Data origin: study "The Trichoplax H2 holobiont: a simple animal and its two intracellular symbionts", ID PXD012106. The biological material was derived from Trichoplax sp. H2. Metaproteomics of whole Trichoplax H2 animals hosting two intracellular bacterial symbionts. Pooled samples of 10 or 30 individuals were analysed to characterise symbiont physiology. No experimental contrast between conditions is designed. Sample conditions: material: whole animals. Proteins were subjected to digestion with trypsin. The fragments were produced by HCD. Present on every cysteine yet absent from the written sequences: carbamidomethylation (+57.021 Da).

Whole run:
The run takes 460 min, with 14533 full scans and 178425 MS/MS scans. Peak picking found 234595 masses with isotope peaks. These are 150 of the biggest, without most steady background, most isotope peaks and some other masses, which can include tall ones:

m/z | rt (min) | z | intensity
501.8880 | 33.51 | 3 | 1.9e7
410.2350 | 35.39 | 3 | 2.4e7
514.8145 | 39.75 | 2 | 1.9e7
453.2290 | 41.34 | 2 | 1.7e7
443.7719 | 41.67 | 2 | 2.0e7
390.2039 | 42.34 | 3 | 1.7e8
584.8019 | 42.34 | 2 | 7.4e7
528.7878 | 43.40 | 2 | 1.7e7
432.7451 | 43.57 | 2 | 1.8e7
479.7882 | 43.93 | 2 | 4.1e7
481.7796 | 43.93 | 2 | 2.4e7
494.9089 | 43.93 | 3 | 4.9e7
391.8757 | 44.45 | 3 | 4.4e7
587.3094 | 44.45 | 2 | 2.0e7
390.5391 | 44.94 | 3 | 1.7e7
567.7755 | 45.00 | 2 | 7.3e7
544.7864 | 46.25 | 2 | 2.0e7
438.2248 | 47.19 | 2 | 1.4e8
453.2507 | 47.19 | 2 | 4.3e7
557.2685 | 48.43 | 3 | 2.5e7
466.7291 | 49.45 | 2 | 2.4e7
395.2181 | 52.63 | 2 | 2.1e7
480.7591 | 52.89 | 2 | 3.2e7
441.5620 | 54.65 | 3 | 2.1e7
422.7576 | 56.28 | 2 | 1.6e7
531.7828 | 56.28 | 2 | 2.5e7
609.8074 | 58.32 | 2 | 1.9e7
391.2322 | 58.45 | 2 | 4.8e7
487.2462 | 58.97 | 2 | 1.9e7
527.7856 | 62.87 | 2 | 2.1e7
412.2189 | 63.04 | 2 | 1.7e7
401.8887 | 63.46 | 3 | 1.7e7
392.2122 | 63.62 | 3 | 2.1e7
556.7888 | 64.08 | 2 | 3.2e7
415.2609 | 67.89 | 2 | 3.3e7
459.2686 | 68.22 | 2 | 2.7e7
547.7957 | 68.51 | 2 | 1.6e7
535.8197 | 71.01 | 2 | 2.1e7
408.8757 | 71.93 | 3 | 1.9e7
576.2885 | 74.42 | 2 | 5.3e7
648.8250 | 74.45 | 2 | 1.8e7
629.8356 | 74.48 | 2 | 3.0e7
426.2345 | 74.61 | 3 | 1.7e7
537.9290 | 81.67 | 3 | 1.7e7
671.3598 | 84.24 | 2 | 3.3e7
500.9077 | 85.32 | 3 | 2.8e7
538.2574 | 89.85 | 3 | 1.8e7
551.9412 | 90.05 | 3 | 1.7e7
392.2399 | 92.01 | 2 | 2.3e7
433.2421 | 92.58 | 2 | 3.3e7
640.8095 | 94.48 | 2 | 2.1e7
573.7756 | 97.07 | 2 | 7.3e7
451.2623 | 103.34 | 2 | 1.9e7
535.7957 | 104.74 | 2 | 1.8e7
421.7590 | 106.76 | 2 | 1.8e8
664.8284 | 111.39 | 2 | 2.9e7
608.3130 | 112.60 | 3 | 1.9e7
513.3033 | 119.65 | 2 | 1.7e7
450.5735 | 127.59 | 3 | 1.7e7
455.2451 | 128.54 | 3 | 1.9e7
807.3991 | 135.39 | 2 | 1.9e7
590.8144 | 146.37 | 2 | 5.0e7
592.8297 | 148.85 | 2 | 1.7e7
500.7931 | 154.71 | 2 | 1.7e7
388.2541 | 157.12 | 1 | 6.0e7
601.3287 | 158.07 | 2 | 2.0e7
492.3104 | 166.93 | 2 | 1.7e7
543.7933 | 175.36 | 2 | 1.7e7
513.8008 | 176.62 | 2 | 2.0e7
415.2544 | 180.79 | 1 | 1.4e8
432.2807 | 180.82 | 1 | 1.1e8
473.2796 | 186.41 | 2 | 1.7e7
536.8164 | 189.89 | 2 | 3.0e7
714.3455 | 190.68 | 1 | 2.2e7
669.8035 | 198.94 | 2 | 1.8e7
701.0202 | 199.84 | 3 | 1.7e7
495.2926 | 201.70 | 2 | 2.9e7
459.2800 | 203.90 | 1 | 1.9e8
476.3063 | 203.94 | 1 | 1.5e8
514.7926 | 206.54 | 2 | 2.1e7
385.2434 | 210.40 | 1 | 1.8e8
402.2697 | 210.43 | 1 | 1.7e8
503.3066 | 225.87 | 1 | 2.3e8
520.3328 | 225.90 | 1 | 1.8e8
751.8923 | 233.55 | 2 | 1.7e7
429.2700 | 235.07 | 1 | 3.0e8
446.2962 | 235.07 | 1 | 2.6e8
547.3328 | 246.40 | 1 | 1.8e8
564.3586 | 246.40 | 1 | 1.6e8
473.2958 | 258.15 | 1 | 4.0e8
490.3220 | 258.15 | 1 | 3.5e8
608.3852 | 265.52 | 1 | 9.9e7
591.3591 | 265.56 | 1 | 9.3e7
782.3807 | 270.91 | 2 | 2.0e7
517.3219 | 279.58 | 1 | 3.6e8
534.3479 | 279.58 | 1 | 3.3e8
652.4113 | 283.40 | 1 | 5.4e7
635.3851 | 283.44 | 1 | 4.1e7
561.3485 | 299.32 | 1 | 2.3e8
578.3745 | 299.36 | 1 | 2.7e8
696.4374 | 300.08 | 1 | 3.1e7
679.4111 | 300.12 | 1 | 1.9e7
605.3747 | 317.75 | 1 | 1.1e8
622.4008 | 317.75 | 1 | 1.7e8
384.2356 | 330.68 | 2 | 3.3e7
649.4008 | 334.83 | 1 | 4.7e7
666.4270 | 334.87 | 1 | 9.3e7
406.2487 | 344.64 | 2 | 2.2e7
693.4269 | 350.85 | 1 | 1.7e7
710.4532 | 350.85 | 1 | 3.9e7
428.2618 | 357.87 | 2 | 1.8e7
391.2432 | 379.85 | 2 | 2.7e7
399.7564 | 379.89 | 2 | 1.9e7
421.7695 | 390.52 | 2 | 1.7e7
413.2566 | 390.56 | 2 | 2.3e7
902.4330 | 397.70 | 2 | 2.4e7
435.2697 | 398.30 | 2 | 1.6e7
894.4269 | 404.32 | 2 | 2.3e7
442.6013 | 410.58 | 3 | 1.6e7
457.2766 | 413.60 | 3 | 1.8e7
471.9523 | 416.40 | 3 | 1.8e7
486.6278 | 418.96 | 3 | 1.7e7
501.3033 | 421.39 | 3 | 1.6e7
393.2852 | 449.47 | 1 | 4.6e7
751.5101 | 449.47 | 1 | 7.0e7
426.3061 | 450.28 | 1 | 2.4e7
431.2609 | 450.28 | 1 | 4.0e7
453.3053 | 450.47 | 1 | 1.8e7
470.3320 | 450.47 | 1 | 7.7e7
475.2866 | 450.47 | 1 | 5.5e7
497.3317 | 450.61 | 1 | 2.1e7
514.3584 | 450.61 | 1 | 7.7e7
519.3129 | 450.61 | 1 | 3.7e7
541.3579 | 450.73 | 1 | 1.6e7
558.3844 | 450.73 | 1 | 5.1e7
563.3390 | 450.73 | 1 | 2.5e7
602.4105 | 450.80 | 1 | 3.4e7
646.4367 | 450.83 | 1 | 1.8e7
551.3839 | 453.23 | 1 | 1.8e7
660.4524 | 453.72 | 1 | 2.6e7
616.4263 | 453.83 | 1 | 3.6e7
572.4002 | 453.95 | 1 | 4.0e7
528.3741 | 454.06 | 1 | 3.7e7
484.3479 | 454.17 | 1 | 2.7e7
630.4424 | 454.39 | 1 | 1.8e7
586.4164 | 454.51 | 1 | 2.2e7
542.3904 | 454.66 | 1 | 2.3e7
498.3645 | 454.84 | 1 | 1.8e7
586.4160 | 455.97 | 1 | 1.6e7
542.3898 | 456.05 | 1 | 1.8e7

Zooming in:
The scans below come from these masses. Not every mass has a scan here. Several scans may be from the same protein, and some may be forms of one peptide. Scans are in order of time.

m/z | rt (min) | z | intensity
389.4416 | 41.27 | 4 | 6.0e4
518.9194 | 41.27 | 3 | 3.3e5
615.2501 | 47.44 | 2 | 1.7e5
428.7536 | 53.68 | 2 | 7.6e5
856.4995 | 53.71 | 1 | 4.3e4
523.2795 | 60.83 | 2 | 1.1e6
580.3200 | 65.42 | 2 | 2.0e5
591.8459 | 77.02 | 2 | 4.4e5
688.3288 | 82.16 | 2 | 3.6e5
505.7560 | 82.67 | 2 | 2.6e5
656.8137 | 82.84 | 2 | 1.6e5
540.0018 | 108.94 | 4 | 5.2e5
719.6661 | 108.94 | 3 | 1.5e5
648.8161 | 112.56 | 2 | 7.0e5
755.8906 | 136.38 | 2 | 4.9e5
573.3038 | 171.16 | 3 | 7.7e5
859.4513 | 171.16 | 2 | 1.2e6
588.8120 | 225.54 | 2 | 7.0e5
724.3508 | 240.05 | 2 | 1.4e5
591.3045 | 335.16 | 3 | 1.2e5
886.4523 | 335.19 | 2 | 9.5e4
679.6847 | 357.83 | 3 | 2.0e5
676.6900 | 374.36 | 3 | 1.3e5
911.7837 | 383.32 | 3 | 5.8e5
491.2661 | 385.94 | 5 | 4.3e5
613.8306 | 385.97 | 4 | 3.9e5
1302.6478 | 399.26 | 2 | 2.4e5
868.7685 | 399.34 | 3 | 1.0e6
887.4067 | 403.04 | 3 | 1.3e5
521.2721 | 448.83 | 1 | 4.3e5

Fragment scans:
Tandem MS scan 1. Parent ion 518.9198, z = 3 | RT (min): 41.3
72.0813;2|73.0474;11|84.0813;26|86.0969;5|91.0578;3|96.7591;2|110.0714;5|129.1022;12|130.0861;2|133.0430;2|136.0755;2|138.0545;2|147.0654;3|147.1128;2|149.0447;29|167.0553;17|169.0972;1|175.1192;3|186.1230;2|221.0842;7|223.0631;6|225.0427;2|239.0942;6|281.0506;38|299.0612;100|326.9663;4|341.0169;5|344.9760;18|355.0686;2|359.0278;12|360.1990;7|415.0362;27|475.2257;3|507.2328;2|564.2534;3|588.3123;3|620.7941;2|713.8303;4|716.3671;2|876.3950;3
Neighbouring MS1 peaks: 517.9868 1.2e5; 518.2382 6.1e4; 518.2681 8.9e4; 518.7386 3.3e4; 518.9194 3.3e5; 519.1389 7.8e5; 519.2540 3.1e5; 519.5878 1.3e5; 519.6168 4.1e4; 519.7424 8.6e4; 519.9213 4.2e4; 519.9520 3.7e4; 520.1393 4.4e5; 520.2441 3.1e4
First choice: KGEIGGHCQLDGQR [high, 90%]
From: EGF domain-specific O-linked N-acetylglucosamine transferase (TRIADDRAFT_32818, B3SBL4, Trichoplax adhaerens)
Fragment ions: 84.0813 (imm K-NH3), 86.0969 (imm L/I), 110.0714 (imm H), 133.0430 (imm C(cam)), 169.0972 (b2-NH3), 175.1192 (y1), 186.1230 (b2), 360.1990 (y3), 475.2257 (y4), 507.2328 (y8(2+)), 564.2534 (y10(2+)), 588.3123 (y5), 620.7941 (y11(2+)), 713.8303 (y13(2+)), 716.3671 (y6), 876.3950 (y7)

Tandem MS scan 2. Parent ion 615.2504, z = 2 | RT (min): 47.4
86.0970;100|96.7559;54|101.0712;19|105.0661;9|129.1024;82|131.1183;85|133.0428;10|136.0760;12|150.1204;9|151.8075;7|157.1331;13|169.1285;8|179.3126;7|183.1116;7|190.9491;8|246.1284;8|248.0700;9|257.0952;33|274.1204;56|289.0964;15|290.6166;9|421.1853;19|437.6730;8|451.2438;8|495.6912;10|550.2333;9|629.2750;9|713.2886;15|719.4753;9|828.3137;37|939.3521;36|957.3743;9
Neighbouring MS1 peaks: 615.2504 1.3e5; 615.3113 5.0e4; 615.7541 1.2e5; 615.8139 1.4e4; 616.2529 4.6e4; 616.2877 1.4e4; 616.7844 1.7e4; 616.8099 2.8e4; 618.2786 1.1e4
First choice: LCQDYENCK [very high, 99%]
From: N-acetyltransferase domain-containing protein (TRIADDRAFT_61594, B3SBF2, Trichoplax adhaerens)
Fragment ions: 86.0970 (imm L/I), 101.0712 (imm Q), 129.1024 (y1-H2O), 133.0428 (imm C(cam)), 136.0760 (imm Y), 246.1284 (a2), 274.1204 (b2), 421.1853 (y3), 713.2886 (y5), 828.3137 (y6), 939.3521 (y7-NH3)

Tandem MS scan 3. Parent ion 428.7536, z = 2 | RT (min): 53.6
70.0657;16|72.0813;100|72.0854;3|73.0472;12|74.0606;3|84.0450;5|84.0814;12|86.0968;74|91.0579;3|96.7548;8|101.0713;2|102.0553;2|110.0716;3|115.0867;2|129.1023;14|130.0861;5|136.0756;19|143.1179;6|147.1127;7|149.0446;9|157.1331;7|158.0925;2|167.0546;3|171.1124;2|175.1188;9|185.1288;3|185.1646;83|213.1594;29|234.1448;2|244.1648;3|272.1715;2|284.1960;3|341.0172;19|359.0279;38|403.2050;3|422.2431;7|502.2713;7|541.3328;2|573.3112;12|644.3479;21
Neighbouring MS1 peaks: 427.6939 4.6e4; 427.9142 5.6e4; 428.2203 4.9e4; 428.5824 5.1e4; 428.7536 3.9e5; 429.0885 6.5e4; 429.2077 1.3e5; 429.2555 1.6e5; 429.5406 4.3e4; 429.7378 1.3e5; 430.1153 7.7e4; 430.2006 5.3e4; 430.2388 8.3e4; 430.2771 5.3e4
First choice: VLAAVNNR [very high, 98%]
From: hydroxyacylglutathione hydrolase (TRIADDRAFT_20939, B3RPZ7, Trichoplax adhaerens)
Fragment ions: 72.0813 (imm V), 86.0968 (imm L/I), 143.1179 (AV-CO internal), 157.1331 (LA-CO internal), 158.0925 (y1-NH3), 171.1124 (AV internal), 175.1188 (y1), 185.1288 (LA internal), 185.1646 (a2), 213.1594 (b2), 284.1960 (b3), 403.2050 (y3), 502.2713 (y4), 573.3112 (y5), 644.3479 (y6)

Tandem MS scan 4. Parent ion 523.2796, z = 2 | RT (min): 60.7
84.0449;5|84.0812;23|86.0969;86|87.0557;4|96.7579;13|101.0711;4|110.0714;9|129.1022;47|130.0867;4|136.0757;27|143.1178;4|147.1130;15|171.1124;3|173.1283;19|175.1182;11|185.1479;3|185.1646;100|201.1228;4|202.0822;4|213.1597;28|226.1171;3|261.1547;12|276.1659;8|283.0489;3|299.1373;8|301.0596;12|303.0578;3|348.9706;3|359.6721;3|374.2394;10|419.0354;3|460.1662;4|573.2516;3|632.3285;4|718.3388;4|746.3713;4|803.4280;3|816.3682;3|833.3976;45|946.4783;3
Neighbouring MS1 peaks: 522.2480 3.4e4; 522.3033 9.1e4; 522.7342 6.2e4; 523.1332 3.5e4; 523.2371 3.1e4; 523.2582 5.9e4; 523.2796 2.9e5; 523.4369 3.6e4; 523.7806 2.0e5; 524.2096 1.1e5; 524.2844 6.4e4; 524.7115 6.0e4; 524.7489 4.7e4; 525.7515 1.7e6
First choice: VLSNEELNK [very high, 99%]
From: Proteasome subunit alpha type (TRIADDRAFT_50866, B3S7Z4, Trichoplax adhaerens)
Fragment ions: 84.0449 (imm E-H2O), 84.0812 (imm K-NH3), 86.0969 (imm L/I), 87.0557 (imm N), 129.1022 (y1-H2O), 130.0867 (y1-NH3), 147.1130 (y1), 173.1283 (LS-CO internal), 185.1646 (a2), 201.1228 (LS internal), 202.0822 (SN internal), 213.1597 (b2), 261.1547 (y2), 374.2394 (y3), 460.1662 (SNEE internal), 632.3285 (y5), 746.3713 (y6), 816.3682 (y7-NH3), 833.3976 (y7), 946.4783 (y8)

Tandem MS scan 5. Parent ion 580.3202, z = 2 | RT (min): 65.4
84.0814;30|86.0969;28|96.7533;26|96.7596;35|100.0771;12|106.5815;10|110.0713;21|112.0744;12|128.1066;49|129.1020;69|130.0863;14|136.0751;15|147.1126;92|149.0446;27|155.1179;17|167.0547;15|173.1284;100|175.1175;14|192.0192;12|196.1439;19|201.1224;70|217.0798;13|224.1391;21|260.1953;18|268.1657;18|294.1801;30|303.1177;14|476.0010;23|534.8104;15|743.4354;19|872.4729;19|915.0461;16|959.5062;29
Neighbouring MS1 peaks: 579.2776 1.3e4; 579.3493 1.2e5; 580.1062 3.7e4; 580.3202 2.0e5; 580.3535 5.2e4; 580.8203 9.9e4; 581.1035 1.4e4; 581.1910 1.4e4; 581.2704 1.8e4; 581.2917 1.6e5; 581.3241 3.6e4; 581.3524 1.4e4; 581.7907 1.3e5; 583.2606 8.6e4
First choice: VTSENQQILK [very high, 99%]
From: Cilia- and flagella-associated protein 97 (TRIADDRAFT_60218, B3S7M4, Trichoplax adhaerens)
Fragment ions: 84.0814 (imm K-NH3), 86.0969 (imm L/I), 129.1020 (y1-H2O), 130.0863 (y1-NH3), 147.1126 (y1), 173.1284 (a2), 201.1224 (b2), 217.0798 (SE internal), 260.1953 (y2), 743.4354 (y6), 872.4729 (y7), 959.5062 (y8)

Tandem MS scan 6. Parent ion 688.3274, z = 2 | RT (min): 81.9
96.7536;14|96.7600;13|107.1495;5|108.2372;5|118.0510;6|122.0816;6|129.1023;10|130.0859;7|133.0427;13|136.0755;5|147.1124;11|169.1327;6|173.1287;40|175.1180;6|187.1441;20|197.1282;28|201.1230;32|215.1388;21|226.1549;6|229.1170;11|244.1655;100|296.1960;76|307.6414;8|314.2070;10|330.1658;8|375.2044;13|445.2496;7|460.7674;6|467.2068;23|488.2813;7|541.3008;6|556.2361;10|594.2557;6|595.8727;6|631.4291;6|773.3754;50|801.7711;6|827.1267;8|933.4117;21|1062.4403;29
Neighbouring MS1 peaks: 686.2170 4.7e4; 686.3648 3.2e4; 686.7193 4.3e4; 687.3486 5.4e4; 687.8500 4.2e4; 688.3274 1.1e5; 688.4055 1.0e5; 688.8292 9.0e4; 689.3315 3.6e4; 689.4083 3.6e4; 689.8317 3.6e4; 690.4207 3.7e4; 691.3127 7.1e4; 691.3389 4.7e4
First choice: ITVECPASNADAK [high, 90%]
From: N-acetyltransferase domain-containing protein (TRIADDRAFT_61594, B3SBF2, Trichoplax adhaerens)
Fragment ions: 129.1023 (y1-H2O), 130.0859 (y1-NH3), 133.0427 (imm C(cam)), 147.1124 (y1), 187.1441 (a2), 197.1282 (b2-H2O), 201.1230 (y2-NH3), 215.1388 (b2), 229.1170 (VE internal), 296.1960 (b3-H2O), 314.2070 (b3), 330.1658 (TVE internal), 467.2068 (y9(2+)), 556.2361 (PASNAD internal), 773.3754 (y8), 933.4117 (y9), 1062.4403 (y10)

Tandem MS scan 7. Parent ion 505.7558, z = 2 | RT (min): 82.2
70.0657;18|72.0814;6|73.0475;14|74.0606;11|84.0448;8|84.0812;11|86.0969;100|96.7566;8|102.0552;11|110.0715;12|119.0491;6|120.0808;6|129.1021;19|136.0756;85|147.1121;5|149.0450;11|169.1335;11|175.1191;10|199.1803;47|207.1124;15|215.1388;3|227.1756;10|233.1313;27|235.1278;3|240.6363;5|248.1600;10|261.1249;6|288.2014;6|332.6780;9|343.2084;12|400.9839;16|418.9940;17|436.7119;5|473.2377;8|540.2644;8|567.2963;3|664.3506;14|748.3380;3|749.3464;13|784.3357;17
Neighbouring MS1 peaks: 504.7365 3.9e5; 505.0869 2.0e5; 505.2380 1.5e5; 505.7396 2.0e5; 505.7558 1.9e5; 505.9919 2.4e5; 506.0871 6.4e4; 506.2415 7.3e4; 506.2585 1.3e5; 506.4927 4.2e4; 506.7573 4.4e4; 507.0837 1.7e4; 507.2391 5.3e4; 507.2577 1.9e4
First choice: LIEDYETK [high, 95%]
From: Proteasome subunit alpha type (TRIADDRAFT_50866, B3S7Z4, Trichoplax adhaerens)
Fragment ions: 74.0606 (imm T), 84.0448 (imm E-H2O), 84.0812 (imm K-NH3), 86.0969 (imm L/I), 102.0552 (imm E), 129.1021 (y1-H2O), 136.0756 (imm Y), 147.1121 (y1), 199.1803 (a2), 227.1756 (b2), 248.1600 (y2), 540.2644 (y4), 784.3357 (y6)

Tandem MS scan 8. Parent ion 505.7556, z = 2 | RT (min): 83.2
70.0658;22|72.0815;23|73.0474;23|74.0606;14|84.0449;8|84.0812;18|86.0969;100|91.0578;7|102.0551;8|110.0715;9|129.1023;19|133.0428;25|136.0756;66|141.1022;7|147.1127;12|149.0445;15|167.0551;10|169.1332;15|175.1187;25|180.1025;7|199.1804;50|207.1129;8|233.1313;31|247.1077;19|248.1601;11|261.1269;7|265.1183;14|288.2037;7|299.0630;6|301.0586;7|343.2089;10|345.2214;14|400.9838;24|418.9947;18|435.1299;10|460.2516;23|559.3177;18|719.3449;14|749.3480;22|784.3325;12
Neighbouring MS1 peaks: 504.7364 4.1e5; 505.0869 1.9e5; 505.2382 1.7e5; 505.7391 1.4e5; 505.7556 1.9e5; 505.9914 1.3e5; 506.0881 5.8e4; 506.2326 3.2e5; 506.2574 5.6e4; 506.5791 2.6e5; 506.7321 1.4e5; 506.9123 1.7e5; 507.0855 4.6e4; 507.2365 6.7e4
The same precursor as scan 7. The peaks in common include scan 7's y1, y2 and y6.
First choice: LIEDYETK [high, 90%]
From: Proteasome subunit alpha type (TRIADDRAFT_50866, B3S7Z4, Trichoplax adhaerens)
Fragment ions: 74.0606 (imm T), 84.0449 (imm E-H2O), 84.0812 (imm K-NH3), 86.0969 (imm L/I), 102.0551 (imm E), 129.1023 (y1-H2O), 136.0756 (imm Y), 147.1127 (y1), 199.1804 (a2), 248.1601 (y2), 784.3325 (y6)

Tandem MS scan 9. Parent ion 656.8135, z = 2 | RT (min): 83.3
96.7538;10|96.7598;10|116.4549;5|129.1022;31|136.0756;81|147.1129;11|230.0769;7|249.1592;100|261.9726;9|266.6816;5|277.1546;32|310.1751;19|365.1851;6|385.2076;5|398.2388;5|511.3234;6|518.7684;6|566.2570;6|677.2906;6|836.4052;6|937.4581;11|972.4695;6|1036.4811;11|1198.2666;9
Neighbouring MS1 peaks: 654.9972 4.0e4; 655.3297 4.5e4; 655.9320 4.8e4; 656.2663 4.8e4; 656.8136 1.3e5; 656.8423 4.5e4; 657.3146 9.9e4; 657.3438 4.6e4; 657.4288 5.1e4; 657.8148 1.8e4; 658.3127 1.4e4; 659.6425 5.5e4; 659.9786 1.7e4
First choice: YIDNLQSNM(ox)AK [high, 90%]
From: Dolichyl-diphosphooligosaccharide--protein glycosyltransferase subunit 1 (TRIADDRAFT_56383, B3RXZ4, Trichoplax adhaerens)
Fragment ions: 129.1022 (y1-H2O), 136.0756 (imm Y), 147.1129 (y1), 230.0769 (DN internal), 249.1592 (a2), 277.1546 (b2), 365.1851 (y3), 566.2570 (y5), 677.2906 (y6-NH3), 972.4695 (y9-CH4SO), 1036.4811 (y9)

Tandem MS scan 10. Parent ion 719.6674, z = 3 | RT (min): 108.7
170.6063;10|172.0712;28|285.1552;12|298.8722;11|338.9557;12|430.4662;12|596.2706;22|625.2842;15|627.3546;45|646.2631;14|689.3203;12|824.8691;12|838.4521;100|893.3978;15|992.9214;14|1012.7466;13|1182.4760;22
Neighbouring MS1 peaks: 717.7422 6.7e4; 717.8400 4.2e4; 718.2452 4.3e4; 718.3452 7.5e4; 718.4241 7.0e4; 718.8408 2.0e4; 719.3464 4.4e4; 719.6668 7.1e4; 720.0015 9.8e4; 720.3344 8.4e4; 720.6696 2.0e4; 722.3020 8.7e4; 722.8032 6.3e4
First choice: GNLSHDWDEQHPNPNQLR [high, 90%]
From: Homogentisate 1,2-dioxygenase (TRIADDRAFT_56615, B3RYN1, Trichoplax adhaerens)
Fragment ions: 172.0712 (b2), 285.1552 (b3), 627.3546 (y5), 824.8691 (y13(2+)), 838.4521 (y7), 893.3978 (y14(2+)), 1182.4760 (b10)

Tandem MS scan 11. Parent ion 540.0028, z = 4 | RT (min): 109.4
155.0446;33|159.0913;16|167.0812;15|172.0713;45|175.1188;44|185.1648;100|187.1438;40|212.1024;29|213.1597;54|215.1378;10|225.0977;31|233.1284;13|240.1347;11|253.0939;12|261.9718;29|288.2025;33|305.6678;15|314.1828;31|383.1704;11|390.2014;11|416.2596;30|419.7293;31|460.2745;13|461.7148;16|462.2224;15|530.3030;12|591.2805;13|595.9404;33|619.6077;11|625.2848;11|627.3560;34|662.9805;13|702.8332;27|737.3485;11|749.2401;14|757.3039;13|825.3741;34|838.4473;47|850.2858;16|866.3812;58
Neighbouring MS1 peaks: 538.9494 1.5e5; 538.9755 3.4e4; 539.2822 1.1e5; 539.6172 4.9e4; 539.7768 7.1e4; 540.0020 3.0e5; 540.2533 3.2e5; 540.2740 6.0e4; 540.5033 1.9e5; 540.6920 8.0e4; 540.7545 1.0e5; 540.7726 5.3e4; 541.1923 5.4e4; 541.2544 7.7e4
The same neutral mass as scan 10, in a different charge state. Shared peaks include scan 10's b2, y5 and y7.
First choice: GNLSHDWDEQHPNPNQLR [high, 90%]
From: Homogentisate 1,2-dioxygenase (TRIADDRAFT_56615, B3RYN1, Trichoplax adhaerens)
Fragment ions: 155.0446 (b2-NH3), 159.0913 (imm W), 172.0713 (b2), 175.1188 (y1), 212.1024 (PN internal), 225.0977 (SH internal), 253.0939 (HD internal), 288.2025 (y2), 305.6678 (y5-NH3(2+)), 314.1828 (y5(2+)), 416.2596 (y3), 419.7293 (y7(2+)), 530.3030 (y4), 595.9404 (y14(3+)), 627.3560 (y5), 757.3039 (b13-NH3(2+)), 838.4473 (y7)

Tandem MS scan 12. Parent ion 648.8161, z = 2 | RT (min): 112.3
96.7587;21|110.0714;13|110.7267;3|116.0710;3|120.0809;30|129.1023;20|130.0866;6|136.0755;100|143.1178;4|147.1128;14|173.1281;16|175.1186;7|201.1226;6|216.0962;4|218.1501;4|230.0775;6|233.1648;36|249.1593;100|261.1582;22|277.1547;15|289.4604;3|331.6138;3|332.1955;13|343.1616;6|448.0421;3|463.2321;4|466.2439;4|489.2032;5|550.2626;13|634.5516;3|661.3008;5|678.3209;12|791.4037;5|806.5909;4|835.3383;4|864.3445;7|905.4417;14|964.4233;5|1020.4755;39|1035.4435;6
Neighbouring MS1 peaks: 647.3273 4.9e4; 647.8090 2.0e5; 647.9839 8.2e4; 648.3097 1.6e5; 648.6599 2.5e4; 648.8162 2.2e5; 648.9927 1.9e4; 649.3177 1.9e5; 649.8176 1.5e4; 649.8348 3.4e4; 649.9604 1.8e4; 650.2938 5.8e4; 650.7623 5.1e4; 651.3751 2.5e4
Relative to scan 9, this peptide measures about 15.99 Da lighter. Shared peaks include scan 9's b2 and y1. Shifted by that mass: scan 9's y5 to 550.2626, y9 to 1020.4755.
First choice: YIDNLQSNMAK [very high, 99%]
From: Dolichyl-diphosphooligosaccharide--protein glycosyltransferase subunit 1 (TRIADDRAFT_56383, B3RXZ4, Trichoplax adhaerens)
Fragment ions: 129.1023 (y1-H2O), 130.0866 (y1-NH3), 136.0755 (imm Y), 147.1128 (y1), 201.1226 (y2-NH3), 216.0962 (QS internal), 218.1501 (y2), 230.0775 (DN internal), 249.1593 (a2), 277.1547 (b2), 343.1616 (IDN internal), 463.2321 (y4), 489.2032 (b4-NH3), 550.2626 (y5), 661.3008 (y6-NH3), 678.3209 (y6), 791.4037 (y7), 905.4417 (y8), 1020.4755 (y9)

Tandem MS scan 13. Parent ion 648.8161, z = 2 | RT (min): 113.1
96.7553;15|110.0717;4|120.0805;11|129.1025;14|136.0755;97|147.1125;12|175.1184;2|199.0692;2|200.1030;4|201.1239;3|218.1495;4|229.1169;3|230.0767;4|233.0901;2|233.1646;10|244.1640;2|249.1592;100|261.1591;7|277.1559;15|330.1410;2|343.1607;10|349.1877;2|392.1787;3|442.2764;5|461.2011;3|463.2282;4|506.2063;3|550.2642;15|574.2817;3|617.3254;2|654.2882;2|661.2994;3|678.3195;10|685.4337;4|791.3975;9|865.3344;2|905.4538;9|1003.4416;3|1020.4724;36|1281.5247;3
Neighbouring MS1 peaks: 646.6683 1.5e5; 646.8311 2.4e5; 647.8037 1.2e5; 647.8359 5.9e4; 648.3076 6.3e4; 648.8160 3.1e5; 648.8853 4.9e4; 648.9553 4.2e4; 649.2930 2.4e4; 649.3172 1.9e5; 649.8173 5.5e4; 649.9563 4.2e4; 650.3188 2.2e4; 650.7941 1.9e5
Same precursor as scan 12. The peaks in common include that scan's y1, y2, y4, y5, y6, y7, y8 and y9.
First choice: YIDNLQSNMAK [very high, 99%]
From: Dolichyl-diphosphooligosaccharide--protein glycosyltransferase subunit 1 (TRIADDRAFT_56383, B3RXZ4, Trichoplax adhaerens)
Fragment ions: 129.1025 (y1-H2O), 136.0755 (imm Y), 147.1125 (y1), 201.1239 (y2-NH3), 218.1495 (y2), 229.1169 (ID internal), 230.0767 (DN internal), 249.1592 (a2), 277.1559 (b2), 330.1410 (QSN internal), 343.1607 (IDN internal), 349.1877 (y3), 392.1787 (b3), 463.2282 (y4), 550.2642 (y5), 661.2994 (y6-NH3), 678.3195 (y6), 791.3975 (y7), 905.4538 (y8), 1003.4416 (y9-NH3), 1020.4724 (y9)

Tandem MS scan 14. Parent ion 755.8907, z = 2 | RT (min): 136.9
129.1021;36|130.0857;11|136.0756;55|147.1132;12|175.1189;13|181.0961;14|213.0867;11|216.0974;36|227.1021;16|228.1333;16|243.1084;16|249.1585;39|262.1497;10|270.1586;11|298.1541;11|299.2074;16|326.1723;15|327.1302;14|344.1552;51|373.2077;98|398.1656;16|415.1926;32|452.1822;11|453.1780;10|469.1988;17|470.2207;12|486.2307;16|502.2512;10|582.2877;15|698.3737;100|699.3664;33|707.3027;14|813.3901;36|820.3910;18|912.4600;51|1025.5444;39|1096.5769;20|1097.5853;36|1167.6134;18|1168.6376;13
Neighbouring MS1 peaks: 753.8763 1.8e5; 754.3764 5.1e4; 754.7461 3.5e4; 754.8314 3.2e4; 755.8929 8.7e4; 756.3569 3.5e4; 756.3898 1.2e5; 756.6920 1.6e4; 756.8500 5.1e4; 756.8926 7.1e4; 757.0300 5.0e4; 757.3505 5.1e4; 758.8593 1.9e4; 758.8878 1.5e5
First choice: TNQAAIVDPVEPEK [very high, 99%]
From: hydroxyacylglutathione hydrolase (TRIADDRAFT_20939, B3RPZ7, Trichoplax adhaerens)
Fragment ions: 129.1021 (y1-H2O), 130.0857 (y1-NH3), 147.1132 (y1), 213.0867 (DP internal), 216.0974 (b2), 227.1021 (EP internal), 243.1084 (NQ internal), 326.1723 (PVE internal), 327.1302 (b3-NH3), 344.1552 (b3), 373.2077 (y3), 398.1656 (b4-NH3), 415.1926 (b4), 469.1988 (b5-NH3), 486.2307 (b5), 502.2512 (y4), 582.2877 (b6-NH3), 698.3737 (b7), 813.3901 (y7), 912.4600 (y8), 1025.5444 (y9), 1096.5769 (y10), 1167.6134 (y11)

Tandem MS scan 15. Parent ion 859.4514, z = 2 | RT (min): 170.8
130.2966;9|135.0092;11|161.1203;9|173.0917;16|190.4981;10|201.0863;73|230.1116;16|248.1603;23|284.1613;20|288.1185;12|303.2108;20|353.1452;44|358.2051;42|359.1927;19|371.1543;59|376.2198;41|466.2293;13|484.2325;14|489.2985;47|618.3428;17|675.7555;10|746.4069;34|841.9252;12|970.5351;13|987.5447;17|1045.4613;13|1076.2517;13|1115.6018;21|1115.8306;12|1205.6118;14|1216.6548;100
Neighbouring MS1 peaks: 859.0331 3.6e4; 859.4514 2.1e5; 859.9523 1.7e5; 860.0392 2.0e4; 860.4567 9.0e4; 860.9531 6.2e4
First choice: AESTITQQIQEIQTK [very high, 99%]
From: Dolichyl-diphosphooligosaccharide--protein glycosyltransferase subunit 1 (TRIADDRAFT_56383, B3RXZ4, Trichoplax adhaerens)
Fragment ions: 173.0917 (a2), 201.0863 (b2), 230.1116 (TQ internal), 248.1603 (y2), 288.1185 (b3), 358.2051 (y3-H2O), 359.1927 (y3-NH3), 371.1543 (b4-H2O), 376.2198 (y3), 484.2325 (b5-H2O), 489.2985 (y4), 618.3428 (y5), 746.4069 (y6), 987.5447 (y8), 1115.6018 (y9), 1216.6548 (y10)

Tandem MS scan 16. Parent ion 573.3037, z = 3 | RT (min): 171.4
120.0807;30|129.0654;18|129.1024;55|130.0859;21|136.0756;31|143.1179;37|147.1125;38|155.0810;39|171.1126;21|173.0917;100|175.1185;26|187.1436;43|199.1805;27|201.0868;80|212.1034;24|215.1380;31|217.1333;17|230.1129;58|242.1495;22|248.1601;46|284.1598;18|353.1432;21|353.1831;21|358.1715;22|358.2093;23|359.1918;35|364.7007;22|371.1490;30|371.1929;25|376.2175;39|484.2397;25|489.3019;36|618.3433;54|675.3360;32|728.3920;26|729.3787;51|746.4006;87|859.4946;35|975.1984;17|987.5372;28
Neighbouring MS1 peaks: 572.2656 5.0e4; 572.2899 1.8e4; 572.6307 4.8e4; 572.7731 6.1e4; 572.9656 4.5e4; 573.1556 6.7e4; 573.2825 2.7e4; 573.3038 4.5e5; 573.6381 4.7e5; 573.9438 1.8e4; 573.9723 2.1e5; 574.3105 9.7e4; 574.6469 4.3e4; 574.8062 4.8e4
The same neutral mass as scan 15, in a different charge state. Shared peaks include that scan's b2, y2, y3, y4, y5, y6 and y8.
First choice: AESTITQQIQEIQTK [very high, 99%]
From: Dolichyl-diphosphooligosaccharide--protein glycosyltransferase subunit 1 (TRIADDRAFT_56383, B3RXZ4, Trichoplax adhaerens)
Fragment ions: 129.1024 (y1-H2O), 130.0859 (y1-NH3), 147.1125 (y1), 173.0917 (a2), 187.1436 (TI-CO internal), 201.0868 (b2), 212.1034 (TQ-H2O internal), 215.1380 (TI internal), 230.1129 (TQ internal), 242.1495 (QI internal), 248.1601 (y2), 353.1831 (IQE-H2O internal), 358.1715 (TQQ internal), 358.2093 (y3-H2O), 359.1918 (y3-NH3), 364.7007 (y6-H2O(2+)), 371.1929 (IQE internal), 376.2175 (y3), 484.2397 (b5-H2O), 489.3019 (y4), 618.3433 (y5), 728.3920 (y6-H2O), 729.3787 (y6-NH3), 746.4006 (y6), 859.4946 (y7), 987.5372 (y8)

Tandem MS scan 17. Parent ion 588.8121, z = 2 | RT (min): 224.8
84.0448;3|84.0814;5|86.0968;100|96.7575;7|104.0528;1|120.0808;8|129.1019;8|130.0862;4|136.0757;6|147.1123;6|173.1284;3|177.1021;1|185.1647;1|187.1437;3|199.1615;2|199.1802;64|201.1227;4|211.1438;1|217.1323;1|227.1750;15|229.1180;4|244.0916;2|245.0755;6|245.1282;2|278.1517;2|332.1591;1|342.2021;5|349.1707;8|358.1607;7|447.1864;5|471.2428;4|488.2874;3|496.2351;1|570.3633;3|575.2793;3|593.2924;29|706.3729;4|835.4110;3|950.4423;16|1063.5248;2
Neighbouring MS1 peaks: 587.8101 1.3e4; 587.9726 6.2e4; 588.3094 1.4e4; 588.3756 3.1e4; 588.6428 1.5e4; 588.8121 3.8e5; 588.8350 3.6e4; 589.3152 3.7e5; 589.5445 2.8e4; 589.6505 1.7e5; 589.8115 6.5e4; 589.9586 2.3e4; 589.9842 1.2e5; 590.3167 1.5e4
First choice: LLDEIPFSDK [very high, 99%]
From: Proteasome subunit alpha type (TRIADDRAFT_50866, B3S7Z4, Trichoplax adhaerens)
Fragment ions: 84.0448 (imm E-H2O), 84.0814 (imm K-NH3), 86.0968 (imm L/I), 120.0808 (imm F), 129.1019 (y1-H2O), 130.0862 (y1-NH3), 147.1123 (y1), 199.1802 (a2), 201.1227 (LD-CO internal), 211.1438 (IP internal), 217.1323 (PF-CO internal), 227.1750 (b2), 229.1180 (LD internal), 245.0755 (DE internal), 245.1282 (PF internal), 332.1591 (PFS internal), 342.2021 (b3), 349.1707 (y3), 358.1607 (LDE internal), 447.1864 (PFSD internal), 471.2428 (b4), 496.2351 (y4), 575.2793 (y5-H2O), 593.2924 (y5), 706.3729 (y6), 835.4110 (y7), 950.4423 (y8), 1063.5248 (y9)

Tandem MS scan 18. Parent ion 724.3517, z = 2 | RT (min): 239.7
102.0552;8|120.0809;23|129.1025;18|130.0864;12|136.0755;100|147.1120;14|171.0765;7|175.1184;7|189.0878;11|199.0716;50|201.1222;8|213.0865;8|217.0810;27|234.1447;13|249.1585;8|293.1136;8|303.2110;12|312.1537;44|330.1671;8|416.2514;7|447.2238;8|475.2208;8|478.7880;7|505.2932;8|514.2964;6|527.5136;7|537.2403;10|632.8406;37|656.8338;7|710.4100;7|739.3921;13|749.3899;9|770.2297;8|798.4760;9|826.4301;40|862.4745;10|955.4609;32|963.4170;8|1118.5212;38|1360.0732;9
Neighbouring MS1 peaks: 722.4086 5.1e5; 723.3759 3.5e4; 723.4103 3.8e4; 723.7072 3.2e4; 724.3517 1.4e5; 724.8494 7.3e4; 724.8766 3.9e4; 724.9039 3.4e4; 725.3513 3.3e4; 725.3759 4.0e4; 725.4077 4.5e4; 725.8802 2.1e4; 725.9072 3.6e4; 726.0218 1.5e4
First choice: ESLYESFSSAISK [very high, 99%]
From: Dolichyl-diphosphooligosaccharide--protein glycosyltransferase subunit 1 (TRIADDRAFT_56383, B3RXZ4, Trichoplax adhaerens)
Fragment ions: 102.0552 (a1), 120.0809 (imm F), 129.1025 (y1-H2O), 130.0864 (y1-NH3), 136.0755 (imm Y), 147.1120 (y1), 189.0878 (a2), 199.0716 (b2-H2O), 201.1222 (SL internal), 217.0810 (b2), 234.1447 (y2), 293.1136 (YE internal), 312.1537 (b3-H2O), 330.1671 (b3), 475.2208 (b4-H2O), 505.2932 (y5), 739.3921 (y7), 826.4301 (y8), 955.4609 (y9), 1118.5212 (y10)

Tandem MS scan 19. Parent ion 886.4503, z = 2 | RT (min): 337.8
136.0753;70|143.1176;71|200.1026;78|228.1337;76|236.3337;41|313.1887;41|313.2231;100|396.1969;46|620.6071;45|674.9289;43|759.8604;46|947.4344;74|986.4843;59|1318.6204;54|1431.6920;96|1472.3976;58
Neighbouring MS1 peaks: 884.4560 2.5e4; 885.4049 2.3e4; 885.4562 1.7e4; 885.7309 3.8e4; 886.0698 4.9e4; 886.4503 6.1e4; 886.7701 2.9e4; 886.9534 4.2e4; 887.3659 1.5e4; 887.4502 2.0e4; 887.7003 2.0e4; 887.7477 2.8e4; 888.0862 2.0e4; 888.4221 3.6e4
First choice: VAGILEEIQCLQENR [high, 90%]
From: Dolichyl-diphosphooligosaccharide--protein glycosyltransferase subunit 1 (TRIADDRAFT_56383, B3RXZ4, Trichoplax adhaerens)
Fragment ions: 143.1176 (a2), 228.1337 (b3), 947.4344 (y7), 1318.6204 (y10), 1431.6920 (y11)

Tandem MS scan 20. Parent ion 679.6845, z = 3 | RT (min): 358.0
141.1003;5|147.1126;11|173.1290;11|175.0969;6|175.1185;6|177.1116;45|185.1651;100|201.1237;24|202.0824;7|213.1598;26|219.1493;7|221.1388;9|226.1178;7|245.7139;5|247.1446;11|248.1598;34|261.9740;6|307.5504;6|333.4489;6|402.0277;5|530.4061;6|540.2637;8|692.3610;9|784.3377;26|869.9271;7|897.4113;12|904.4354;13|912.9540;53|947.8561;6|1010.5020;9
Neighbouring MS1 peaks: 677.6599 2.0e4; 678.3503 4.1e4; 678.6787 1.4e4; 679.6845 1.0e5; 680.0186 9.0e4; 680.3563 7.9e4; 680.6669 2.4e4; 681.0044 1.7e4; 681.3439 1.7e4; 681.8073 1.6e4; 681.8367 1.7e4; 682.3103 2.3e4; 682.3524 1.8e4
Against scan 7, the neutral mass is about 1026.53 Da heavier. The peaks in common include that scan's y1, y2, y4 and y6.
First choice: VLSNEELNKLIEDYETK [high, 90%]
From: Proteasome subunit alpha type (TRIADDRAFT_50866, B3S7Z4, Trichoplax adhaerens)
Fragment ions: 147.1126 (y1), 173.1290 (LS-CO internal), 185.1651 (a2), 201.1237 (LS internal), 202.0824 (SN internal), 213.1598 (b2), 248.1598 (y2), 540.2637 (y4), 784.3377 (y6), 897.4113 (y7), 904.4354 (y15-NH3(2+)), 912.9540 (y15(2+)), 1010.5020 (y8)

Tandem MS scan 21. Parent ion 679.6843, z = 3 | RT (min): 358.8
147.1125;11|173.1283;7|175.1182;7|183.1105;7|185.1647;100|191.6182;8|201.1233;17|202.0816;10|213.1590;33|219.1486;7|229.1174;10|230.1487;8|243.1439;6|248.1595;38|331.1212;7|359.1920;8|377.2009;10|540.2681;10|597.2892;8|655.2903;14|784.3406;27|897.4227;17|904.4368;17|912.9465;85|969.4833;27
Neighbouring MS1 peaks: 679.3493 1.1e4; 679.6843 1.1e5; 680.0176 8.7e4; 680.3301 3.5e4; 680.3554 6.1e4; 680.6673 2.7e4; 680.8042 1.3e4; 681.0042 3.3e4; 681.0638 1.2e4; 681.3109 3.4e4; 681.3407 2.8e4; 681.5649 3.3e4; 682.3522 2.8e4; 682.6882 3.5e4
The same precursor as scan 20. Shared peaks include that scan's b2, y1, y2, y4, y6, y7 and y15(2+).
First choice: VLSNEELNKLIEDYETK [very high, 99%]
From: Proteasome subunit alpha type (TRIADDRAFT_50866, B3S7Z4, Trichoplax adhaerens)
Fragment ions: 147.1125 (y1), 173.1283 (LS-CO internal), 183.1105 (LS-H2O internal), 185.1647 (a2), 201.1233 (LS internal), 202.0816 (SN internal), 213.1590 (b2), 230.1487 (y2-H2O), 243.1439 (NK internal), 248.1595 (y2), 331.1212 (SNE internal), 359.1920 (y3-H2O), 377.2009 (y3), 540.2681 (y4), 655.2903 (y5), 784.3406 (y6), 897.4227 (y7), 904.4368 (y15-NH3(2+)), 912.9465 (y15(2+)), 969.4833 (y16(2+))

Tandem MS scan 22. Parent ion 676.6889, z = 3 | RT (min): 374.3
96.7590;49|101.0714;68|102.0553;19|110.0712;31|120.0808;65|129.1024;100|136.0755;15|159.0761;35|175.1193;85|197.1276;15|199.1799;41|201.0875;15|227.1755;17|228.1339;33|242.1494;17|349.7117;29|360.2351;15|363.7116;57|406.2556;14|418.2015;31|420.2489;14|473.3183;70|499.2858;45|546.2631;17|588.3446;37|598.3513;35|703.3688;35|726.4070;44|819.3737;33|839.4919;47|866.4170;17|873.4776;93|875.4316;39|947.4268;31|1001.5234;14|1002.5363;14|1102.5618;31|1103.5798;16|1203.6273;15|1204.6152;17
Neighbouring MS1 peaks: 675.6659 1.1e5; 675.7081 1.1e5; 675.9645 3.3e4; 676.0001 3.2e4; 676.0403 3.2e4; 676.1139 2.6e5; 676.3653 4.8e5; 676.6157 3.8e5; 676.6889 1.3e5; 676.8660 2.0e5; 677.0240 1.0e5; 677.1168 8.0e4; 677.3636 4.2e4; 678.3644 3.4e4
First choice: QKVAGILEEIQCLQENR [high, 90%]
From: Dolichyl-diphosphooligosaccharide--protein glycosyltransferase subunit 1 (TRIADDRAFT_56383, B3RXZ4, Trichoplax adhaerens)
Fragment ions: 101.0714 (a1), 102.0553 (imm E), 120.0808 (b2-H2O(2+)), 175.1193 (y1), 201.0875 (y3-NH3(2+)), 228.1339 (VAG internal), 242.1494 (AGI internal), 418.2015 (y3), 420.2489 (b8(2+)), 546.2631 (y4), 819.3737 (y6), 839.4919 (b8), 947.4268 (y7)

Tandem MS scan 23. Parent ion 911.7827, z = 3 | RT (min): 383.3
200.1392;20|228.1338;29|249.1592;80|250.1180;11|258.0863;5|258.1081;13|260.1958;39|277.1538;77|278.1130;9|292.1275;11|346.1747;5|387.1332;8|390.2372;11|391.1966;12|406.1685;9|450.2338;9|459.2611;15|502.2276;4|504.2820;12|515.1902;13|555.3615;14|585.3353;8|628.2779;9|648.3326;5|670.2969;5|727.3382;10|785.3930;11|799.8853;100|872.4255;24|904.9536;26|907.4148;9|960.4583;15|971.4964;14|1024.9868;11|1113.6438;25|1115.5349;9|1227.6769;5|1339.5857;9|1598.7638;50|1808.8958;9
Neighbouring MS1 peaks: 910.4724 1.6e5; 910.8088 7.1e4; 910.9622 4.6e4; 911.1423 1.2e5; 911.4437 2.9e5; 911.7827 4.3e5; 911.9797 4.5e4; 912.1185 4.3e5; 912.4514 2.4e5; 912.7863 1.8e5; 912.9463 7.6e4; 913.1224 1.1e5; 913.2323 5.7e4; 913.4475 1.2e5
First choice: YLLNYQEPIPCEQLVSHLCDIK via the M+1 peak [low, 45%]; or YLLNYQ(deam)EPIPCEQLVSHLCDIK [low, 40%]
The extra dalton could be deamidation or an isotope peak.
From: Proteasome subunit alpha type (TRIADDRAFT_50866, B3S7Z4, Trichoplax adhaerens)
Fragment ions (best match): 200.1392 (LN-CO internal), 228.1338 (LN internal), 249.1592 (a2), 250.1180 (NY-CO internal), 258.1081 (QE internal), 260.1958 (y2), 277.1538 (b2), 278.1130 (NY internal), 292.1275 (YQ internal), 387.1332 (PCE internal), 390.2372 (b3), 391.1966 (LNY internal), 406.1685 (NYQ internal), 502.2276 (LCDI internal), 504.2820 (b4), 515.1902 (PCEQ internal), 628.2779 (PCEQL internal), 648.3326 (y5), 727.3382 (PCEQLV internal), 785.3930 (y6), 799.8853 (y13(2+)), 872.4255 (y7), 904.9536 (y15(2+)), 907.4148 (b7-NH3), 960.4583 (y16-H2O(2+)), 971.4964 (y8), 1024.9868 (y17-NH3(2+)), 1598.7638 (y13), 1808.8958 (y15)

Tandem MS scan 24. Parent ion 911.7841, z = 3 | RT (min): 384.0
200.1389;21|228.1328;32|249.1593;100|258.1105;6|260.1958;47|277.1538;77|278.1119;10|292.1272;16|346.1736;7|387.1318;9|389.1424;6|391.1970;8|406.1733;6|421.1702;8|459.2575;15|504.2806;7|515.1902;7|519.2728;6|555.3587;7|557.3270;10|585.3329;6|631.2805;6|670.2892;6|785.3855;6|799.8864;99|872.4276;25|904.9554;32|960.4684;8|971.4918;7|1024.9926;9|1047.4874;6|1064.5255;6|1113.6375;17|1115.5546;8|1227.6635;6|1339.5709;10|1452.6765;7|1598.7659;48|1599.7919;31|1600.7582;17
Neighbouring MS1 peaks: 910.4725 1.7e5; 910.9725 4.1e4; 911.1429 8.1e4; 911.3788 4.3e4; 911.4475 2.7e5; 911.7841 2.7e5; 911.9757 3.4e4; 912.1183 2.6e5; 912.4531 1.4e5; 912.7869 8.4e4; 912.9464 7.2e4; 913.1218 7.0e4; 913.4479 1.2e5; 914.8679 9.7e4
First choice: YLLNYQEPIPCEQLVSHLCDIK via the M+1 peak [high, 85%]
From: Proteasome subunit alpha type (TRIADDRAFT_50866, B3S7Z4, Trichoplax adhaerens)
Fragment ions: 200.1389 (LN-CO internal), 228.1328 (LN internal), 249.1593 (a2), 260.1958 (y2), 277.1538 (b2), 278.1119 (NY internal), 292.1272 (YQ internal), 387.1318 (PCE internal), 391.1970 (LNY internal), 406.1733 (NYQ internal), 421.1702 (YQE internal), 504.2806 (b4), 515.1902 (PCEQ internal), 799.8864 (y13(2+)), 872.4276 (y7), 904.9554 (y15(2+)), 960.4684 (y16-H2O(2+)), 971.4918 (y8), 1024.9926 (y17-NH3(2+)), 1598.7659 (y13)

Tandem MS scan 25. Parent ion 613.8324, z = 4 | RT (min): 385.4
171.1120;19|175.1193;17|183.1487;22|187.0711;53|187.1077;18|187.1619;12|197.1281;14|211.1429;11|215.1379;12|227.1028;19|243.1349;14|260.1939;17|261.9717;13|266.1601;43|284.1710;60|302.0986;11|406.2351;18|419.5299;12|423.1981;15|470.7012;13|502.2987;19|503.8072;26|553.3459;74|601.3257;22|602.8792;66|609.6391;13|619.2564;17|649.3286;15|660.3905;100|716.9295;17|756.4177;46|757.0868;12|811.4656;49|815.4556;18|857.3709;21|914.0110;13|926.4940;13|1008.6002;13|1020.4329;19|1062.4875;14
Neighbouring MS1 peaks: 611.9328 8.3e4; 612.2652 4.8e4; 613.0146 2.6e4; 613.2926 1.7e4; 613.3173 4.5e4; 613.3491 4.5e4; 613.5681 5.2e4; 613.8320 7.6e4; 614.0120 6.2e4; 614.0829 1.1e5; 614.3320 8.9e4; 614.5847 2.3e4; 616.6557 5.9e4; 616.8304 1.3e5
First choice: DADGLHFTYLDVVGRPVISIHK [high, 90%]
From: Dolichyl-diphosphooligosaccharide--protein glycosyltransferase subunit 1 (TRIADDRAFT_56383, B3RXZ4, Trichoplax adhaerens)
Fragment ions: 171.1120 (GL internal), 187.0711 (b2), 197.1281 (PV internal), 266.1601 (y2-H2O), 284.1710 (y2), 302.0986 (b3), 423.1981 (DGLH internal), 503.8072 (y9(2+)), 553.3459 (y10(2+)), 602.8792 (y11(2+)), 660.3905 (y12(2+)), 716.9295 (y13(2+)), 857.3709 (b8), 914.0110 (y16-NH3(2+)), 1020.4329 (b9)

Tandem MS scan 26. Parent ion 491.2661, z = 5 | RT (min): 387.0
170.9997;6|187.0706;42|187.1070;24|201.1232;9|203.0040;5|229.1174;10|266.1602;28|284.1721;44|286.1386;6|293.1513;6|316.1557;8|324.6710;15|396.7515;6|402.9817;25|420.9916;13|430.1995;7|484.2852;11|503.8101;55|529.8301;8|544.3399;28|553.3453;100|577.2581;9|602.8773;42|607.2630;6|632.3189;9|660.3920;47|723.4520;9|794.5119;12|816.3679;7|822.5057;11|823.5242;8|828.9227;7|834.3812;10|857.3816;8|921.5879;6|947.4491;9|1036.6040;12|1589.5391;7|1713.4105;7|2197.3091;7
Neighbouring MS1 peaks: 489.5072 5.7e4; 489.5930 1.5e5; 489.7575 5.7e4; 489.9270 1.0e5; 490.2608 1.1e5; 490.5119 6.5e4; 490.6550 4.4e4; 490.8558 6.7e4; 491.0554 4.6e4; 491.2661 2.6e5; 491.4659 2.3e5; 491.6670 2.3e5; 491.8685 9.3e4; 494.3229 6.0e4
Same neutral mass as scan 25, in a different charge state, but 2 min later. The peaks in common include scan 25's b2, b8, y2, y9(2+), y10(2+), y11(2+) and y12(2+).
First choice: DADGLHFTYLDVVGRPVISIHK [high, 90%]
From: Dolichyl-diphosphooligosaccharide--protein glycosyltransferase subunit 1 (TRIADDRAFT_56383, B3RXZ4, Trichoplax adhaerens)
Fragment ions: 187.0706 (b2), 201.1232 (IS internal), 229.1174 (LD internal), 266.1602 (y2-H2O), 284.1721 (y2), 286.1386 (DGL internal), 484.2852 (y4), 503.8101 (y9(2+)), 544.3399 (y10-H2O(2+)), 553.3453 (y10(2+)), 602.8773 (y11(2+)), 660.3920 (y12(2+)), 857.3816 (b8)

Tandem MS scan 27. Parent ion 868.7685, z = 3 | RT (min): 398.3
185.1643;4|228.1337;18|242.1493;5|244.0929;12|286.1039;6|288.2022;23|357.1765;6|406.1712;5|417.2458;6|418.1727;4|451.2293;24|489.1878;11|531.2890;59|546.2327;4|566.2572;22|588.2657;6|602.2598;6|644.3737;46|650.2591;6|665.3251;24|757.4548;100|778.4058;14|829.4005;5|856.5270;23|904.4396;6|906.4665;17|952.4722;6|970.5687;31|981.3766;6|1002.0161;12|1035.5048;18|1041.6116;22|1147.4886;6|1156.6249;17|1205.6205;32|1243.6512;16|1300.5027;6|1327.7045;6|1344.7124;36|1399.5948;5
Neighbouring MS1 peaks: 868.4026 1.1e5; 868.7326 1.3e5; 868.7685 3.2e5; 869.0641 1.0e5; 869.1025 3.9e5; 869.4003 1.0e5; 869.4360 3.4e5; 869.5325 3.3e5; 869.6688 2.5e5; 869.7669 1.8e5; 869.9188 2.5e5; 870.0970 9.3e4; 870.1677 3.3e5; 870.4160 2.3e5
First choice: INENMACSVAGITSDANVLINELR [high, 90%]
From: Proteasome subunit alpha type (TRIADDRAFT_50866, B3S7Z4, Trichoplax adhaerens)
Fragment ions: 228.1337 (b2), 242.1493 (AGI internal), 244.0929 (NE internal), 288.2022 (y2), 357.1765 (b3), 417.2458 (y3), 418.1727 (ACSV internal), 531.2890 (y4), 602.2598 (b5), 644.3737 (y5), 757.4548 (y6), 856.5270 (y7), 970.5687 (y8), 1002.0161 (y19(2+)), 1041.6116 (y9), 1147.4886 (b11), 1156.6249 (y10), 1344.7124 (y12)

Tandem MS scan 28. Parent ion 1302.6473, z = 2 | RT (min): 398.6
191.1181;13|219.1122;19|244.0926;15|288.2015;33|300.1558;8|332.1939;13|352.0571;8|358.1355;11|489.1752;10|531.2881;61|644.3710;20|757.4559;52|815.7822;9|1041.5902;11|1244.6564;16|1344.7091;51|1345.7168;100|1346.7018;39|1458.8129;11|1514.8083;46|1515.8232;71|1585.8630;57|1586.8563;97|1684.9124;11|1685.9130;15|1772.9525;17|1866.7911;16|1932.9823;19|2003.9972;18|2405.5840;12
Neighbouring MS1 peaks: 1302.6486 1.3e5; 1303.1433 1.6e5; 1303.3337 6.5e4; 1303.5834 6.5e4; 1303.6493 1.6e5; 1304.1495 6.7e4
The same neutral mass as scan 27, in a different charge state and at about the same time. Recurring here: that scan's y2, y4, y5, y6, y9 and y12.
First choice: INENMACSVAGITSDANVLINELR [high, 90%]
From: Proteasome subunit alpha type (TRIADDRAFT_50866, B3S7Z4, Trichoplax adhaerens)
Fragment ions: 288.2015 (y2), 358.1355 (NEN internal), 489.1752 (NENM internal), 531.2881 (y4), 644.3710 (y5), 757.4559 (y6), 1041.5902 (y9), 1344.7091 (y12), 1514.8083 (y14), 1515.8232 (y14 M+1), 1585.8630 (y15), 1586.8563 (y15 M+1), 1684.9124 (y16), 1685.9130 (y16 M+1)

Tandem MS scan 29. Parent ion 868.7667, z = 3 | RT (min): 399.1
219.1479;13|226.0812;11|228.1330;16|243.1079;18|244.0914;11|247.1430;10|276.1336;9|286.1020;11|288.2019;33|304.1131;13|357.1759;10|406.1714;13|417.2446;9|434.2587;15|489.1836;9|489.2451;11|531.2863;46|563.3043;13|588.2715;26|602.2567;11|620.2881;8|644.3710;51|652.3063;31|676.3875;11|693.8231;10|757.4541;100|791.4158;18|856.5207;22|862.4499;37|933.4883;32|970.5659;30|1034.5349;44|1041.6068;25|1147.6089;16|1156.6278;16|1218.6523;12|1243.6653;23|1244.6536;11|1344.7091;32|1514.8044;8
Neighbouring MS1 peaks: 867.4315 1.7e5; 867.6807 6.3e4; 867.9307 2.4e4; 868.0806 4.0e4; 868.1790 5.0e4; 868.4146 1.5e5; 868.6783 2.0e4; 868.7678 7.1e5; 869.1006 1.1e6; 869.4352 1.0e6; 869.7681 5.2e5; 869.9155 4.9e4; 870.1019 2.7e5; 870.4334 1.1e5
The same neutral mass as scan 28, in a different charge state and at about the same time. The peaks in common include that scan's y2, y4, y5, y6, y9, y12 and y14.
First choice: INENMACSVAGITSDANVLINELR [very high, 99%]
From: Proteasome subunit alpha type (TRIADDRAFT_50866, B3S7Z4, Trichoplax adhaerens)
Fragment ions: 226.0812 (NE-H2O internal), 228.1330 (b2), 244.0914 (NE internal), 286.1020 (TSD-H2O internal), 288.2019 (y2), 304.1131 (TSD internal), 357.1759 (b3), 417.2446 (y3), 531.2863 (y4), 602.2567 (b5), 644.3710 (y5), 757.4541 (y6), 856.5207 (y7), 970.5659 (y8), 1041.6068 (y9), 1156.6278 (y10), 1243.6653 (y11), 1344.7091 (y12), 1514.8044 (y14)

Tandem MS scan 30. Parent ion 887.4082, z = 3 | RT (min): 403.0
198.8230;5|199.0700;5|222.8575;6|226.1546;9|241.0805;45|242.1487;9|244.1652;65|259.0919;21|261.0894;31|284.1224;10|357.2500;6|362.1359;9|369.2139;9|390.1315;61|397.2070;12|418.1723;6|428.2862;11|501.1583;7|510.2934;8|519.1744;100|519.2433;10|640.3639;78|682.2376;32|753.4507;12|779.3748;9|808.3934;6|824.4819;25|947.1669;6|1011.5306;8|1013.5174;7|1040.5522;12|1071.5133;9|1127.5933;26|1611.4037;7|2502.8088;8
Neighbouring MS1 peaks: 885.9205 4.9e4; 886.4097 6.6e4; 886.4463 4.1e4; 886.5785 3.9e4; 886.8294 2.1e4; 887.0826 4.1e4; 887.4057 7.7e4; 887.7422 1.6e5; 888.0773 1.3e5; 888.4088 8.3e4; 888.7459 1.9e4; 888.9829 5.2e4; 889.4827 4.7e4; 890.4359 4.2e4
First choice: (ac)-SEMEYLSGFGNEFSSEALPDALPK [very high, 99%]
From: Homogentisate 1,2-dioxygenase (TRIADDRAFT_56615, B3RYN1, Trichoplax adhaerens)
Fragment ions: 226.1546 (y2-H2O), 241.0805 (b2-H2O), 244.1652 (y2), 259.0919 (b2), 261.0894 (EM internal), 284.1224 (PDA internal), 357.2500 (y3), 362.1359 (a3), 390.1315 (b3), 397.2070 (ALPD internal), 428.2862 (y4), 501.1583 (b4-H2O), 519.1744 (b4), 640.3639 (y6), 682.2376 (b5), 753.4507 (y7), 779.3748 (y15-NH3(2+)), 824.4819 (y8), 1040.5522 (y10), 1071.5133 (y20(2+)), 1127.5933 (y11)

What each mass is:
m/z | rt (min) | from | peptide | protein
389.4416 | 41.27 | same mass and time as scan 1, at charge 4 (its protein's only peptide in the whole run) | KGEIGGHCQLDGQR | EGF domain-specific O-linked N-acetylglucosamine transferase (B3SBL4) (rests on one peptide)
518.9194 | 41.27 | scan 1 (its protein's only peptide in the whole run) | KGEIGGHCQLDGQR | EGF domain-specific O-linked N-acetylglucosamine transferase (B3SBL4) (rests on one peptide)
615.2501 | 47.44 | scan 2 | LCQDYENCK | N-acetyltransferase domain-containing protein (B3SBF2)
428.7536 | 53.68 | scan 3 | VLAAVNNR | hydroxyacylglutathione hydrolase (B3RPZ7)
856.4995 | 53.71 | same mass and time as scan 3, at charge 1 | VLAAVNNR | hydroxyacylglutathione hydrolase (B3RPZ7)
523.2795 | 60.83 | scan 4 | VLSNEELNK | Proteasome subunit alpha type (B3S7Z4)
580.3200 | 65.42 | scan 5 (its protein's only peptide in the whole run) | VTSENQQILK | Cilia- and flagella-associated protein 97 (B3S7M4) (rests on one peptide)
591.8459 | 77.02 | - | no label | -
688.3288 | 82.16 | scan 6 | ITVECPASNADAK | N-acetyltransferase domain-containing protein (B3SBF2)
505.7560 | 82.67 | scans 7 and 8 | LIEDYETK | Proteasome subunit alpha type (B3S7Z4)
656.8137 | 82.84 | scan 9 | YIDNLQSNM(ox)AK | Dolichyl-diphosphooligosaccharide--protein glycosyltransferase subunit 1 (B3RXZ4)
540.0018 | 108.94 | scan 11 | GNLSHDWDEQHPNPNQLR | Homogentisate 1,2-dioxygenase (B3RYN1)
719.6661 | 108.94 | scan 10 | GNLSHDWDEQHPNPNQLR | Homogentisate 1,2-dioxygenase (B3RYN1)
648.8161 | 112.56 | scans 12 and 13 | YIDNLQSNMAK | Dolichyl-diphosphooligosaccharide--protein glycosyltransferase subunit 1 (B3RXZ4)
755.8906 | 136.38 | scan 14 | TNQAAIVDPVEPEK | hydroxyacylglutathione hydrolase (B3RPZ7)
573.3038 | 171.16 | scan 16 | AESTITQQIQEIQTK | Dolichyl-diphosphooligosaccharide--protein glycosyltransferase subunit 1 (B3RXZ4)
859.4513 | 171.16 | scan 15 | AESTITQQIQEIQTK | Dolichyl-diphosphooligosaccharide--protein glycosyltransferase subunit 1 (B3RXZ4)
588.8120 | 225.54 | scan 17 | LLDEIPFSDK | Proteasome subunit alpha type (B3S7Z4)
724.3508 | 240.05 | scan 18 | ESLYESFSSAISK | Dolichyl-diphosphooligosaccharide--protein glycosyltransferase subunit 1 (B3RXZ4)
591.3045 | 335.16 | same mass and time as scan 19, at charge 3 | VAGILEEIQCLQENR | Dolichyl-diphosphooligosaccharide--protein glycosyltransferase subunit 1 (B3RXZ4)
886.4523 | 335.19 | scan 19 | VAGILEEIQCLQENR | Dolichyl-diphosphooligosaccharide--protein glycosyltransferase subunit 1 (B3RXZ4)
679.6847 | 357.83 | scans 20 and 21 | VLSNEELNKLIEDYETK | Proteasome subunit alpha type (B3S7Z4)
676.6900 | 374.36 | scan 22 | QKVAGILEEIQCLQENR | Dolichyl-diphosphooligosaccharide--protein glycosyltransferase subunit 1 (B3RXZ4)
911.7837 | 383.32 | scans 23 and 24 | YLLNYQEPIPCEQLVSHLCDIK via the M+1 peak | Proteasome subunit alpha type (B3S7Z4)
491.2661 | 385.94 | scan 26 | DADGLHFTYLDVVGRPVISIHK | Dolichyl-diphosphooligosaccharide--protein glycosyltransferase subunit 1 (B3RXZ4)
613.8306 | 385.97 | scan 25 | DADGLHFTYLDVVGRPVISIHK | Dolichyl-diphosphooligosaccharide--protein glycosyltransferase subunit 1 (B3RXZ4)
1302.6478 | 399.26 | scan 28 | INENMACSVAGITSDANVLINELR | Proteasome subunit alpha type (B3S7Z4)
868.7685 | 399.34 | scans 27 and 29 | INENMACSVAGITSDANVLINELR | Proteasome subunit alpha type (B3S7Z4)
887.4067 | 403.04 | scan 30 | (ac)-SEMEYLSGFGNEFSSEALPDALPK | Homogentisate 1,2-dioxygenase (B3RYN1)
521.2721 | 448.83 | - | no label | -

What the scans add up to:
- Scans 2 and 6: 2 peptides of N-acetyltransferase domain-containing protein (TRIADDRAFT_61594, B3SBF2, Trichoplax adhaerens). These scans cover residues 221-242 of its 278 residues.
- Scans 3 and 14: 2 peptides of hydroxyacylglutathione hydrolase (TRIADDRAFT_20939, B3RPZ7, Trichoplax adhaerens). These scans cover residues 22-43 of its 260 residues.
- Scans 4, 7, 8, 17, 20, 21, 23, 24, 27, 28 and 29: 6 peptides of Proteasome subunit alpha type (TRIADDRAFT_50866, B3S7Z4, Trichoplax adhaerens). These scans cover residues 55-64, 68-91, 97-118 and 226-242 of its 260 residues.
- Scans 9, 12, 13, 15, 16, 18, 19, 22, 25 and 26: 6 peptides of Dolichyl-diphosphooligosaccharide--protein glycosyltransferase subunit 1 (TRIADDRAFT_56383, B3RXZ4, Trichoplax adhaerens). These scans cover residues 343-364, 405-434, 474-488 and 516-526 of its 541 residues.
- Scans 10, 11 and 30: 2 peptides of Homogentisate 1,2-dioxygenase (TRIADDRAFT_56615, B3RYN1, Trichoplax adhaerens). These scans cover residues 2-25 and 77-94 of its 436 residues.